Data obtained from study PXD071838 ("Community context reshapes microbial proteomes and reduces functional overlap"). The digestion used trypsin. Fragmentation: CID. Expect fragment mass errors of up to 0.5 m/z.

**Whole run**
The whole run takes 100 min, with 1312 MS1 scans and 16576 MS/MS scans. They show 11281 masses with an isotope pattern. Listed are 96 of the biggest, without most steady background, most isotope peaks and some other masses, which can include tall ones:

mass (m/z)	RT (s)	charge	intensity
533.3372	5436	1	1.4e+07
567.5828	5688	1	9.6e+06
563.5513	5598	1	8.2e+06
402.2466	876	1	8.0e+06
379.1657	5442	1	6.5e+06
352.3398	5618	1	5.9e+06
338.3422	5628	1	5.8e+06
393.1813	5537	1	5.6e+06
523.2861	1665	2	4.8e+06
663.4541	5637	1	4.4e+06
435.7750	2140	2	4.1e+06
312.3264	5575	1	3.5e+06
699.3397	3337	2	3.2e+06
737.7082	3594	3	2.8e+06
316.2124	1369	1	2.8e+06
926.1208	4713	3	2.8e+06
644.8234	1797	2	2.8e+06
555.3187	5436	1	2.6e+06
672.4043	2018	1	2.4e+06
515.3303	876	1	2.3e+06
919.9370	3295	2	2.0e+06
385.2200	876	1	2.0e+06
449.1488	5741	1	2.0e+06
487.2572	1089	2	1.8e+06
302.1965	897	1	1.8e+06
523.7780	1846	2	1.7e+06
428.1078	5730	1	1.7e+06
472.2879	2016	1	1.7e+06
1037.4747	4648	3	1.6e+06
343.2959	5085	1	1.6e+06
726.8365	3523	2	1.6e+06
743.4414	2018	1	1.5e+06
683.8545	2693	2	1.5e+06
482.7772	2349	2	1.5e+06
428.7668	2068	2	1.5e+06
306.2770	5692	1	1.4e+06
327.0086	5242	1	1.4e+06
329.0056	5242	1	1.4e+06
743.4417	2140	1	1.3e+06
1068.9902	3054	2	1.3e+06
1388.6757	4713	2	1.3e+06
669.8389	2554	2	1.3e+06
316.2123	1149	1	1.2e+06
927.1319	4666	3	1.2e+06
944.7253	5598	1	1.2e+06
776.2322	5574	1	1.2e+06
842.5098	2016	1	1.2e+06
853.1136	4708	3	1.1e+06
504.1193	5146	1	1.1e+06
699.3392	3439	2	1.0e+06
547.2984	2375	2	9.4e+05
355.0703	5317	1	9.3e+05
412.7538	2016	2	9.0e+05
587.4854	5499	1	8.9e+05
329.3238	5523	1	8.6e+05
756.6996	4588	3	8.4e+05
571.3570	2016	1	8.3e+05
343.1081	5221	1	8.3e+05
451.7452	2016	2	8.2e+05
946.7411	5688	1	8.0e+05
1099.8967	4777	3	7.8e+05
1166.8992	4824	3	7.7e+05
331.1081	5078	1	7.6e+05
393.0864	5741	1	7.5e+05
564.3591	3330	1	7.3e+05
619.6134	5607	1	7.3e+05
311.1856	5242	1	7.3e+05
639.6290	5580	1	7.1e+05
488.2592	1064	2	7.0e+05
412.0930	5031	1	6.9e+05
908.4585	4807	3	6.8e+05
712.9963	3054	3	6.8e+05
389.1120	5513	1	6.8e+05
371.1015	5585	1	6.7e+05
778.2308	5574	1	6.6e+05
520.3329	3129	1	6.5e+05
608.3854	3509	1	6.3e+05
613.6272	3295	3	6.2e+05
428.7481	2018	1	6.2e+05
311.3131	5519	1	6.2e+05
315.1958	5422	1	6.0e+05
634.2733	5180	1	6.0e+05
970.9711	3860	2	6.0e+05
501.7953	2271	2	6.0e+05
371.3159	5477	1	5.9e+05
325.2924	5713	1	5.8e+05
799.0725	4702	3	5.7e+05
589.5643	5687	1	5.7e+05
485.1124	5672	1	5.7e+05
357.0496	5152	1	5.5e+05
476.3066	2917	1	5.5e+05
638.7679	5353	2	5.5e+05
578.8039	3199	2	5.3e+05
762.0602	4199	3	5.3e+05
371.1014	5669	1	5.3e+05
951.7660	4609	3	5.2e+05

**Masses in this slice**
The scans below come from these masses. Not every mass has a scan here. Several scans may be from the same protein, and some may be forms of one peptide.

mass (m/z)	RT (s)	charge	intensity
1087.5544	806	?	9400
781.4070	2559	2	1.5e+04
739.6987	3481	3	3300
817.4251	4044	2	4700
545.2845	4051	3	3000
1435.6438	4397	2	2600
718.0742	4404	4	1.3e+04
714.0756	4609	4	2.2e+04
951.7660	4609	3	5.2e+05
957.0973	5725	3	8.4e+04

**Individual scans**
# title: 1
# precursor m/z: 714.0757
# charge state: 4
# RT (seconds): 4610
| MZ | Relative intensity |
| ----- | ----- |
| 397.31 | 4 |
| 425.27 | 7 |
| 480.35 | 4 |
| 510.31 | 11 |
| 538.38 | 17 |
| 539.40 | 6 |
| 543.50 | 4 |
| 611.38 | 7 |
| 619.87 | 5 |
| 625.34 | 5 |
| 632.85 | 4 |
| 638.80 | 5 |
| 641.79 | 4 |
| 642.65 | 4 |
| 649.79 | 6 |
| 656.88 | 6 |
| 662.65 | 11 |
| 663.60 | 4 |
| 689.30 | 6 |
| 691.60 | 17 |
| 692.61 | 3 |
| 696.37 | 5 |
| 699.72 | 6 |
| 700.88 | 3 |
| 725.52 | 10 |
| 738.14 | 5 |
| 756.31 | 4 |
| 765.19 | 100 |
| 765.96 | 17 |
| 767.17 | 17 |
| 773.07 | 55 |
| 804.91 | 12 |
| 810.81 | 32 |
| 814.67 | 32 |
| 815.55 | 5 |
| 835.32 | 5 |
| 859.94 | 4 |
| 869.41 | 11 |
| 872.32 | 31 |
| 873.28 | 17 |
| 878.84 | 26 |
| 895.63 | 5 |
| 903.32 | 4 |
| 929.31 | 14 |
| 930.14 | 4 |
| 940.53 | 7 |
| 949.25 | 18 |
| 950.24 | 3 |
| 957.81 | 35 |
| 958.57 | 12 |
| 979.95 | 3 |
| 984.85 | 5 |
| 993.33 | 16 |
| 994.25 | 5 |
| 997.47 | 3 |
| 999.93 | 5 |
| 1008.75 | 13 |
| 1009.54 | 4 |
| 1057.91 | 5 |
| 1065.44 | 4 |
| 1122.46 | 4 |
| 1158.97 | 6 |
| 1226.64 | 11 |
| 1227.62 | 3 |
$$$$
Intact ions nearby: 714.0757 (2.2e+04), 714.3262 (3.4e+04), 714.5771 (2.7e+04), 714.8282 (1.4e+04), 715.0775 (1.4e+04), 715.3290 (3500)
Shortlist:
#1 GYGFISDEAGNDVFVHYSGLNMEGFK (prob. 99%)
From: Cold shock protein (Beta-ribbon, CspA family) (SAMN02745229_03043, A0A1M6AVD0, Butyrivibrio fibrisolvens)
Fragment matches:
- a4, 397.31
- b4, 425.27
- y4, 480.35
- y13^3+ or a5, 510.31
- b5, 538.38
- b5 M+1, 539.40
- y5, 611.38
- b6, 625.34
- y18^3+, 662.65
- y12^2+, 691.60
- y6, 725.52
- y13^2+, 765.19
- y21^3+, 773.07
- y22^3+, 810.81
- y14^2+, 814.67
- b8, 869.41
- y15^2+, 872.32
- y24^3+, 878.84
- y8, 895.63
- y16^2+, 929.31
- b9, 940.53
- y17^2+, 957.81
- y18^2+, 993.33
- b10, 997.47
- b19^2+, 1008.75
- b12, 1226.64
- b12 M+1, 1227.62

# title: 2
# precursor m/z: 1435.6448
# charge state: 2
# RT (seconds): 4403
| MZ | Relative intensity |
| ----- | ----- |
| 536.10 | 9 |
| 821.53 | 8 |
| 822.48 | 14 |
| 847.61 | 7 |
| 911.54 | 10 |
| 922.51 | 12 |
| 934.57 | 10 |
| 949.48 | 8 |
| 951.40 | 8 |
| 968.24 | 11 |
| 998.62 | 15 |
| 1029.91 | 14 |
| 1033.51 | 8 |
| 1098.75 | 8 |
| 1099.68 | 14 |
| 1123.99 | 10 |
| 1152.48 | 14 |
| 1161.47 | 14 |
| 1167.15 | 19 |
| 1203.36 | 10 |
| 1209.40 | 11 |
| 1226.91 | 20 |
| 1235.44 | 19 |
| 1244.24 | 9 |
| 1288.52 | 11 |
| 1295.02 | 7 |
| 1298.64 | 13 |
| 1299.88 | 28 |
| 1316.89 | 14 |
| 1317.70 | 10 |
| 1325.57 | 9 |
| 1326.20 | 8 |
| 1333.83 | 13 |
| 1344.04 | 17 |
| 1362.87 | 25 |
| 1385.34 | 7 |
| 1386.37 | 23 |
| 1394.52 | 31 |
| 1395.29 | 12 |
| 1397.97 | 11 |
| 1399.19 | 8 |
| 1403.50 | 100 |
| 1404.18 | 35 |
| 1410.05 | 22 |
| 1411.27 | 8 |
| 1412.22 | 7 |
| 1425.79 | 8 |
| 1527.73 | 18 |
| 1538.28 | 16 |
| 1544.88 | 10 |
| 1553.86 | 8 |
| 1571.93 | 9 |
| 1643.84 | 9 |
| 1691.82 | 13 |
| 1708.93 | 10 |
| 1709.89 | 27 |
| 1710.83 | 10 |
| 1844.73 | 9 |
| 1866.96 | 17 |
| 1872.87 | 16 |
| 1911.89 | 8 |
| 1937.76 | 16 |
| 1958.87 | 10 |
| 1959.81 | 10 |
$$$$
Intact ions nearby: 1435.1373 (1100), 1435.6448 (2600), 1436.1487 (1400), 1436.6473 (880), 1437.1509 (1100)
Shortlist:
#1 GYGFISDEAGNDVFVHYSGLNM(+15.99)EGFK picked at isotope +1 (prob. 90%)
From: Cold shock protein (Beta-ribbon, CspA family) (SAMN02745229_03043, A0A1M6AVD0, Butyrivibrio fibrisolvens)
Fragment matches:
- y14^2+, 822.48
- y8, 911.54
- b9-H2O, 922.51
- y9, 998.62
- y10, 1161.47
- b12-NH3, 1209.40
- y11, 1298.64
- b13, 1325.57
- y13-NH3, 1527.73
- y13, 1544.88
- b15-H2O, 1553.86
- b15, 1571.93
- y14, 1643.84
- b16-NH3, 1691.82
- b16, 1708.93
- y16, 1872.87
- y17-H2O, 1911.89
- b18, 1958.87
- b18 M+1, 1959.81

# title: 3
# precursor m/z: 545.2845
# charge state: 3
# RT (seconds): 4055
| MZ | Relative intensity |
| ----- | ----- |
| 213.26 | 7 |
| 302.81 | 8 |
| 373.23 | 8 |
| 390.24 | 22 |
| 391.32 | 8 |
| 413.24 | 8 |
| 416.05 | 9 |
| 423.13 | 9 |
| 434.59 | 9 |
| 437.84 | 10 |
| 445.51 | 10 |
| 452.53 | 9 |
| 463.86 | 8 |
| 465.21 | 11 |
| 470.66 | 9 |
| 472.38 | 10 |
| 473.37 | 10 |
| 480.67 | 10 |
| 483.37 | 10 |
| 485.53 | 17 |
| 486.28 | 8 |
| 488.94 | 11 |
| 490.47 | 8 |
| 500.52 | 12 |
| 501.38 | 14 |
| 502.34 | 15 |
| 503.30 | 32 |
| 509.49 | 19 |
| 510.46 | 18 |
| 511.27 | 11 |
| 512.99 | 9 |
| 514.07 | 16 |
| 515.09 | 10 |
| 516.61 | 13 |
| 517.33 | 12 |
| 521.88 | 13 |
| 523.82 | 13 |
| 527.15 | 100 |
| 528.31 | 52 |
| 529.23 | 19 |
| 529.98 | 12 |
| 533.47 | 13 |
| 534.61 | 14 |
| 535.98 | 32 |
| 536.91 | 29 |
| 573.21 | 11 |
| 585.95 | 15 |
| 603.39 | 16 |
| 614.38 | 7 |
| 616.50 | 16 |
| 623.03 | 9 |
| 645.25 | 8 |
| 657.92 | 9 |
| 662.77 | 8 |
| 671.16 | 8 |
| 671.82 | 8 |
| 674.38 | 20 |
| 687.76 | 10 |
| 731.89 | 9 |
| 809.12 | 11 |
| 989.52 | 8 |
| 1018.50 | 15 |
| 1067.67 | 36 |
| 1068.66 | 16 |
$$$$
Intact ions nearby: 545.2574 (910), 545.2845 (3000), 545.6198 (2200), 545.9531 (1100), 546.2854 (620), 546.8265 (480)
Shortlist:
#1 LYNVLADNDLLDQK (prob. 99%)
From: 4-amino-4-deoxy-L-arabinose transferase (SAMN02745229_01358, A0A1M5XVV1, Butyrivibrio fibrisolvens)
Fragment matches:
- b3-H2O or y3-NH3, 373.23
- y3, 390.24
- b8^2+, 452.53
- y8^2+, 480.67
- y4, 503.30
- y9^2+, 516.61
- b5, 603.39
- y5, 616.50
- b11^2+, 623.03
- b6, 674.38
- b9, 1018.50

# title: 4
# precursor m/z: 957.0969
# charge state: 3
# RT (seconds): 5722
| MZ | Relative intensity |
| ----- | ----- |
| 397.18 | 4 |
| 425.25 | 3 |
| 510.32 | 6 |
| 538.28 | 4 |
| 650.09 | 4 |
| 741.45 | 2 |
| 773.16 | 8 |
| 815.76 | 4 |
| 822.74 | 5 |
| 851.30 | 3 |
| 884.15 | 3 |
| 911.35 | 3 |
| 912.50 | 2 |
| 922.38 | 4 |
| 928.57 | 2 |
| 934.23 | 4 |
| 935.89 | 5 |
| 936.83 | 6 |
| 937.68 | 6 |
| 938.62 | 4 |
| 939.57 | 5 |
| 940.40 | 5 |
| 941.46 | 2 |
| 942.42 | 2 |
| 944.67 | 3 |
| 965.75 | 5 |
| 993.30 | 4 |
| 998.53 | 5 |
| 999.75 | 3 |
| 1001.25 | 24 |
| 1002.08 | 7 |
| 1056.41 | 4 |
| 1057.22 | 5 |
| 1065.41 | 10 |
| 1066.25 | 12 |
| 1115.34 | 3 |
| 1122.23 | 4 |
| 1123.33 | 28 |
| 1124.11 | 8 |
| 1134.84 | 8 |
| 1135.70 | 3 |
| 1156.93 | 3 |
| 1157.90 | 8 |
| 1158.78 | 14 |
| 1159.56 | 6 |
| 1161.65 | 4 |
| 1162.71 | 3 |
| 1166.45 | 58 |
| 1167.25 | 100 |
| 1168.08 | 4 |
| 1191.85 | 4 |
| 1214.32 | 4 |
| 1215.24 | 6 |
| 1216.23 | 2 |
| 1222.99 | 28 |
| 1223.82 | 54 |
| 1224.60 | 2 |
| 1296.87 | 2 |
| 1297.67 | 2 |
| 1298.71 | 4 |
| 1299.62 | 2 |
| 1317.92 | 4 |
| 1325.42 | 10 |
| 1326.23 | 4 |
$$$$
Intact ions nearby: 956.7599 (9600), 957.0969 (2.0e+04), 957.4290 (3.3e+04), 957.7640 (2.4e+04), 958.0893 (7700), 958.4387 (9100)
Against scan 1, this peptide measures about 16.00 Da heavier. Shared peaks include that scan's b4, b5 and b9. Shifted by that mass, divided by the ion's charge: scan 1's y6 to 741.45, y8 to 911.35, y18^2+ to 1001.25.
Shortlist:
#1 GYGFISDEAGNDVFVHYSGLNM(+15.99)EGFK (prob. 99%)
From: Cold shock protein (Beta-ribbon, CspA family) (SAMN02745229_03043, A0A1M6AVD0, Butyrivibrio fibrisolvens)
Fragment matches:
- b4, 425.25
- b5, 538.28
- y6, 741.45
- y8, 911.35
- b9-H2O, 922.38
- b9, 940.40
- b9 M+1, 941.46
- y9, 998.53
- y18^2+, 1001.25
- y19^2+ or b20^2+, 1065.41
- y20^2+, 1123.33
- y10, 1161.65
- y10 M+1, 1162.71
- y21^2+, 1166.45
- y22^2+, 1222.99
- y11, 1298.71
- y11 M+1, 1299.62
- b13 or y24^2+, 1325.42

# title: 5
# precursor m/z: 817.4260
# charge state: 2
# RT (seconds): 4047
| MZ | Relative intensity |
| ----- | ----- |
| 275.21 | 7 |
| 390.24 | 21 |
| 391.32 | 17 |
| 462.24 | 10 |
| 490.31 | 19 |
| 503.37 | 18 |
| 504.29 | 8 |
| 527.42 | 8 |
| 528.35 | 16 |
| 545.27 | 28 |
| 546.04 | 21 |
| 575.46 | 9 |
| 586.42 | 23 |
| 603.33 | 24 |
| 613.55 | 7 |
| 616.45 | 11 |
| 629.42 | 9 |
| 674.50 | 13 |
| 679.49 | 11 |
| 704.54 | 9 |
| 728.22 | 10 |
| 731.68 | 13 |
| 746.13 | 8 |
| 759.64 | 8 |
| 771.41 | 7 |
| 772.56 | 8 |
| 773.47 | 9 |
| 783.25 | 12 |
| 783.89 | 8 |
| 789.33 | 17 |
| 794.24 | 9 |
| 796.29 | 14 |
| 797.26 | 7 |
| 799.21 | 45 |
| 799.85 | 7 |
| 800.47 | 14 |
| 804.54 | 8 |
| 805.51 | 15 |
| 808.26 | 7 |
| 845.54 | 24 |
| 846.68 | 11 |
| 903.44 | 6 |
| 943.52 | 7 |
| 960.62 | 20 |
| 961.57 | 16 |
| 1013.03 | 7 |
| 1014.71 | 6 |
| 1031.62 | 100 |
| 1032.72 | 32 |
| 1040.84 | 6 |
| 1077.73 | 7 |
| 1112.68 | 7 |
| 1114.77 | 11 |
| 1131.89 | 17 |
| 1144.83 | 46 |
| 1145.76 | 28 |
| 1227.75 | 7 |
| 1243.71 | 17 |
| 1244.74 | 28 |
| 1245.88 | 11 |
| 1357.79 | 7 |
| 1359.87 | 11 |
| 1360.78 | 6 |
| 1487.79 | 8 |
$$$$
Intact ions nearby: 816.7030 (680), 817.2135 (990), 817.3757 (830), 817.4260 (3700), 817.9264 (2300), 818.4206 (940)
The same neutral mass as scan 3, at another charge and at about the same time. Shared peaks include that scan's b5, b6, y3, y4 and y5.
Shortlist:
#1 LYNVLADNDLLDQK (prob. 99%)
From: 4-amino-4-deoxy-L-arabinose transferase (SAMN02745229_01358, A0A1M5XVV1, Butyrivibrio fibrisolvens)
Fragment matches:
- y2, 275.21
- y3, 390.24
- b3, 391.32
- b4, 490.31
- y4, 503.37
- y4 M+1, 504.29
- a5, 575.46
- b5-NH3, 586.42
- b5, 603.33
- y11-H2O^2+, 613.55
- y5, 616.45
- b6, 674.50
- y12^2+, 679.49
- b7-H2O, 771.41
- b7-NH3, 772.56
- y7, 845.54
- y7 M+1, 846.68
- b8, 903.44
- y8-NH3, 943.52
- y8, 960.62
- y8 M+1, 961.57
- y9-NH3, 1014.71
- y9, 1031.62
- y9 M+1, 1032.72
- y10, 1144.83
- y10 M+1, 1145.76
- b11-NH3, 1227.75
- y11, 1243.71
- b11, 1244.74
- b11 M+1, 1245.88
- y12, 1357.79
- b12, 1359.87
- b12 M+1, 1360.78
- b13, 1487.79

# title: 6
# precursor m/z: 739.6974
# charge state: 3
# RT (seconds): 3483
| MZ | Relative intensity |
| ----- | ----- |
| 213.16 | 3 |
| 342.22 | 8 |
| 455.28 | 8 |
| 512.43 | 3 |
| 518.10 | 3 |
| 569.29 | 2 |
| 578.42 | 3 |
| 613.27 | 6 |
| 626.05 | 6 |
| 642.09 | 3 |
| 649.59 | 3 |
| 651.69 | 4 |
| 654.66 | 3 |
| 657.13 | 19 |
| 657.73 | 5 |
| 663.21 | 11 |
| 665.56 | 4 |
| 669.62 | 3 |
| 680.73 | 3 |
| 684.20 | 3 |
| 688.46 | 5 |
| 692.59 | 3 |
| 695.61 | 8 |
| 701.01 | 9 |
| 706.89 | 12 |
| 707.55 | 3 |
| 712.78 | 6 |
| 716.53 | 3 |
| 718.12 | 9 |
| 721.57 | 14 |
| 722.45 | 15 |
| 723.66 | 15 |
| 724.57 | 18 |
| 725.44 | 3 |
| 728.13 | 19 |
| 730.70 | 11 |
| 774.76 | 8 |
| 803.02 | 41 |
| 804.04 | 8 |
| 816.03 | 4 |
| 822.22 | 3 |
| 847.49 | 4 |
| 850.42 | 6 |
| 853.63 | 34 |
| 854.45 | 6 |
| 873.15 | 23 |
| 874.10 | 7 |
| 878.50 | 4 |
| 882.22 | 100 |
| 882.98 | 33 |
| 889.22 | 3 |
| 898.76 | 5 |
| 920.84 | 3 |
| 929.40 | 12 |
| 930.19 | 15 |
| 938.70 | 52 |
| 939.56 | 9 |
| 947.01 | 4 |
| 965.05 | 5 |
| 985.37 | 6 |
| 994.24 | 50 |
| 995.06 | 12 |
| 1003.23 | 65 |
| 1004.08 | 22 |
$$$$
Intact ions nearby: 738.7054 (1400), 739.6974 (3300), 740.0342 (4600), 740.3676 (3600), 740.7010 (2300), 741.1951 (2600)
Shortlist:
#1 VLELGTGTGSM(+15.99)WTGHDDLIAK (prob. 99%)
From: Methyltransferase domain-containing protein (SAMN02745229_03436, A0A1M6D0Y7, Butyrivibrio fibrisolvens)
Fragment matches:
- b2, 213.16
- b3, 342.22
- b4, 455.28
- b5, 512.43
- y10^2+, 578.42
- b6, 613.27
- y20^3+, 706.89
- y13^2+, 723.66
- y14^2+, 774.76
- y15^2+, 803.02
- y8-H2O, 850.42
- y16^2+, 853.63
- y17-H2O^2+, 873.15
- y17^2+, 882.22
- y18-H2O^2+, 929.40
- y18^2+, 938.70
- y19^2+, 1003.23

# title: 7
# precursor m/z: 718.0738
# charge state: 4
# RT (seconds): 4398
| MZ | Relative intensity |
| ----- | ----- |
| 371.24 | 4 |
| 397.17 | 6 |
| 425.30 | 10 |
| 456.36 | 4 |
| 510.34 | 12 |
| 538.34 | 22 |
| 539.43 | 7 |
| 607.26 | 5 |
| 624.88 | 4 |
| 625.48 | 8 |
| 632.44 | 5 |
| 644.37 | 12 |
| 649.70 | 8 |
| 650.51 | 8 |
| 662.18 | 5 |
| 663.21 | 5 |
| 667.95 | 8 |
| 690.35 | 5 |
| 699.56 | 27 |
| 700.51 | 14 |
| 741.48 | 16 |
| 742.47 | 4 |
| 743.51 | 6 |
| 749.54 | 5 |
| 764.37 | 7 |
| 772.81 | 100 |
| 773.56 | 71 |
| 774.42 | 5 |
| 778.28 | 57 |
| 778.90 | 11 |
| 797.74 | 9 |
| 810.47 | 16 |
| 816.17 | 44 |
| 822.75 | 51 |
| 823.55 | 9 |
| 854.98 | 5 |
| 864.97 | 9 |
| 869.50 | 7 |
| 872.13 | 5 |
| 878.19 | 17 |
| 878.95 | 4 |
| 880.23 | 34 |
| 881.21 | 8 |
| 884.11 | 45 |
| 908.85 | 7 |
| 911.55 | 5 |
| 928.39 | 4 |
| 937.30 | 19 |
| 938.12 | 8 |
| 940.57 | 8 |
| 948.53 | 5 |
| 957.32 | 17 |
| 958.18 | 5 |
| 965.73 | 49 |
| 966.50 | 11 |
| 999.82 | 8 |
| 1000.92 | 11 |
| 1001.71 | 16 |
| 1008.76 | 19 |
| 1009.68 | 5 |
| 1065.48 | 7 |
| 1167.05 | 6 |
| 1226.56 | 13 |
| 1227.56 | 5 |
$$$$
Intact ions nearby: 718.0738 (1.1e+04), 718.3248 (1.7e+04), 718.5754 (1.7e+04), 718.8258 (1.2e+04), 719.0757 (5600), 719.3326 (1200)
Same neutral mass as scan 4, in a different charge state, but 22 min earlier. Recurring here: scan 4's b4, b5, b9, y6, y8 and y18^2+.
Shortlist:
#1 GYGFISDEAGNDVFVHYSGLNM(+15.99)EGFK (prob. 99%)
From: Cold shock protein (Beta-ribbon, CspA family) (SAMN02745229_03043, A0A1M6AVD0, Butyrivibrio fibrisolvens)
Fragment matches:
- b4, 425.30
- y8^2+, 456.36
- b5, 538.34
- b5 M+1, 539.43
- b6, 625.48
- y17^3+, 644.37
- y12^2+, 699.56
- y6, 741.48
- y6 M+1, 742.47
- y13^2+, 772.81
- y21^3+, 778.28
- y22^3+, 816.17
- y14^2+, 822.75
- b16^2+, 854.98
- y23^3+, 864.97
- b8, 869.50
- y15^2+, 880.23
- y24^3+, 884.11
- y8, 911.55
- y16^2+, 937.30
- b9, 940.57
- y17^2+, 965.73
- y18^2+, 1000.92
- b19^2+, 1008.76
- b12, 1226.56
- b12 M+1, 1227.56

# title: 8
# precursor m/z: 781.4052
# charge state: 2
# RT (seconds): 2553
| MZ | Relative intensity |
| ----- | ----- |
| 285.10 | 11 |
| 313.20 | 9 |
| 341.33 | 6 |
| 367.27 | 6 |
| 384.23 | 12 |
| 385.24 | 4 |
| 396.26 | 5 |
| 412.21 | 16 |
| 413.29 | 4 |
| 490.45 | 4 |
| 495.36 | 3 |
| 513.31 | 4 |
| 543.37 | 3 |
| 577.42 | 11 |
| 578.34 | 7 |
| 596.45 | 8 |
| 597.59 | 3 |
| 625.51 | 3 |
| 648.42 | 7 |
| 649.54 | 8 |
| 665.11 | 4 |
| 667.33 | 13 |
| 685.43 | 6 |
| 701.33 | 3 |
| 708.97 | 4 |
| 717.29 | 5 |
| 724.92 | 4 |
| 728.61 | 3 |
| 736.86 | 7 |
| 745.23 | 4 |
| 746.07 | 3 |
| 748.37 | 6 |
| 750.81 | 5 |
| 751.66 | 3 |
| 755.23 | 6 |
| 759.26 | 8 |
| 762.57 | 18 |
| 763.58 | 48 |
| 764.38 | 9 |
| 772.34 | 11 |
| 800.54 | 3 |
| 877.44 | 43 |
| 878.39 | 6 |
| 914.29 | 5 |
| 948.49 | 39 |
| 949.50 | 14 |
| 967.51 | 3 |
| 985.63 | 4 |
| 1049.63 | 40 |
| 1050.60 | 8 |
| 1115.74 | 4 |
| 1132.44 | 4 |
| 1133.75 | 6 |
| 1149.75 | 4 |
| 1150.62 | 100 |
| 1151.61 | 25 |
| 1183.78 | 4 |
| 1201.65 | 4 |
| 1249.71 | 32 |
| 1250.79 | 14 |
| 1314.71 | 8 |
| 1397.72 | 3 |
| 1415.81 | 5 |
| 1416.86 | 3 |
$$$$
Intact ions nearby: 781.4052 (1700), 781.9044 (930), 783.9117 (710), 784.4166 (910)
Shortlist:
#1 AAGLVTTADNASELTK (prob. 99%)
From: 4-amino-4-deoxy-L-arabinose transferase (SAMN02745229_01358, A0A1M5XVV1, Butyrivibrio fibrisolvens)
Fragment matches:
- a4, 285.10
- b4, 313.20
- a5, 384.23
- b5, 412.21
- b5 M+1, 413.29
- y4, 490.45
- b6-H2O, 495.36
- b6, 513.31
- y5, 577.42
- b7-H2O, 596.45
- b7-H2O M+1, 597.59
- y12^2+, 625.51
- y6, 648.42
- b8-H2O, 667.33
- b8, 685.43
- y7, 762.57
- p-H2O^2+, 772.34
- b9, 800.54
- y8, 877.44
- y8 M+1, 878.39
- y9, 948.49
- y9 M+1, 949.50
- b11-H2O, 967.51
- b11, 985.63
- y10, 1049.63
- y10 M+1, 1050.60
- y11, 1150.62
- y11 M+1, 1151.61
- b13, 1201.65
- y12, 1249.71
- y12 M+1, 1250.79
- b14, 1314.71
- b15-H2O, 1397.72
- b15, 1415.81
- b15 M+1, 1416.86

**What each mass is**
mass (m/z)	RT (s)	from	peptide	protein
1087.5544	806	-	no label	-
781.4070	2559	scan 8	AAGLVTTADNASELTK	4-amino-4-deoxy-L-arabinose transferase (A0A1M5XVV1)
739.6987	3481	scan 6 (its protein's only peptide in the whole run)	VLELGTGTGSM(+15.99)WTGHDDLIAK	Methyltransferase domain-containing protein (A0A1M6D0Y7) (rests on one peptide)
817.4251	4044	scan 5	LYNVLADNDLLDQK	4-amino-4-deoxy-L-arabinose transferase (A0A1M5XVV1)
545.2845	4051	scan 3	LYNVLADNDLLDQK	4-amino-4-deoxy-L-arabinose transferase (A0A1M5XVV1)
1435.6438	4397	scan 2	GYGFISDEAGNDVFVHYSGLNM(+15.99)EGFK picked at isotope +1	Cold shock protein (Beta-ribbon, CspA family) (A0A1M6AVD0)
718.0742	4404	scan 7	GYGFISDEAGNDVFVHYSGLNM(+15.99)EGFK	Cold shock protein (Beta-ribbon, CspA family) (A0A1M6AVD0)
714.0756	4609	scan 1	GYGFISDEAGNDVFVHYSGLNMEGFK	Cold shock protein (Beta-ribbon, CspA family) (A0A1M6AVD0)
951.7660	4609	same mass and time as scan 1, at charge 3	GYGFISDEAGNDVFVHYSGLNMEGFK	Cold shock protein (Beta-ribbon, CspA family) (A0A1M6AVD0)
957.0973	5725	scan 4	GYGFISDEAGNDVFVHYSGLNM(+15.99)EGFK	Cold shock protein (Beta-ribbon, CspA family) (A0A1M6AVD0)

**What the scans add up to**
- Scans 3, 5 and 8: 2 peptides of 4-amino-4-deoxy-L-arabinose transferase (SAMN02745229_01358, A0A1M5XVV1, Butyrivibrio fibrisolvens). These scans cover residues 475-504 of its 599 residues.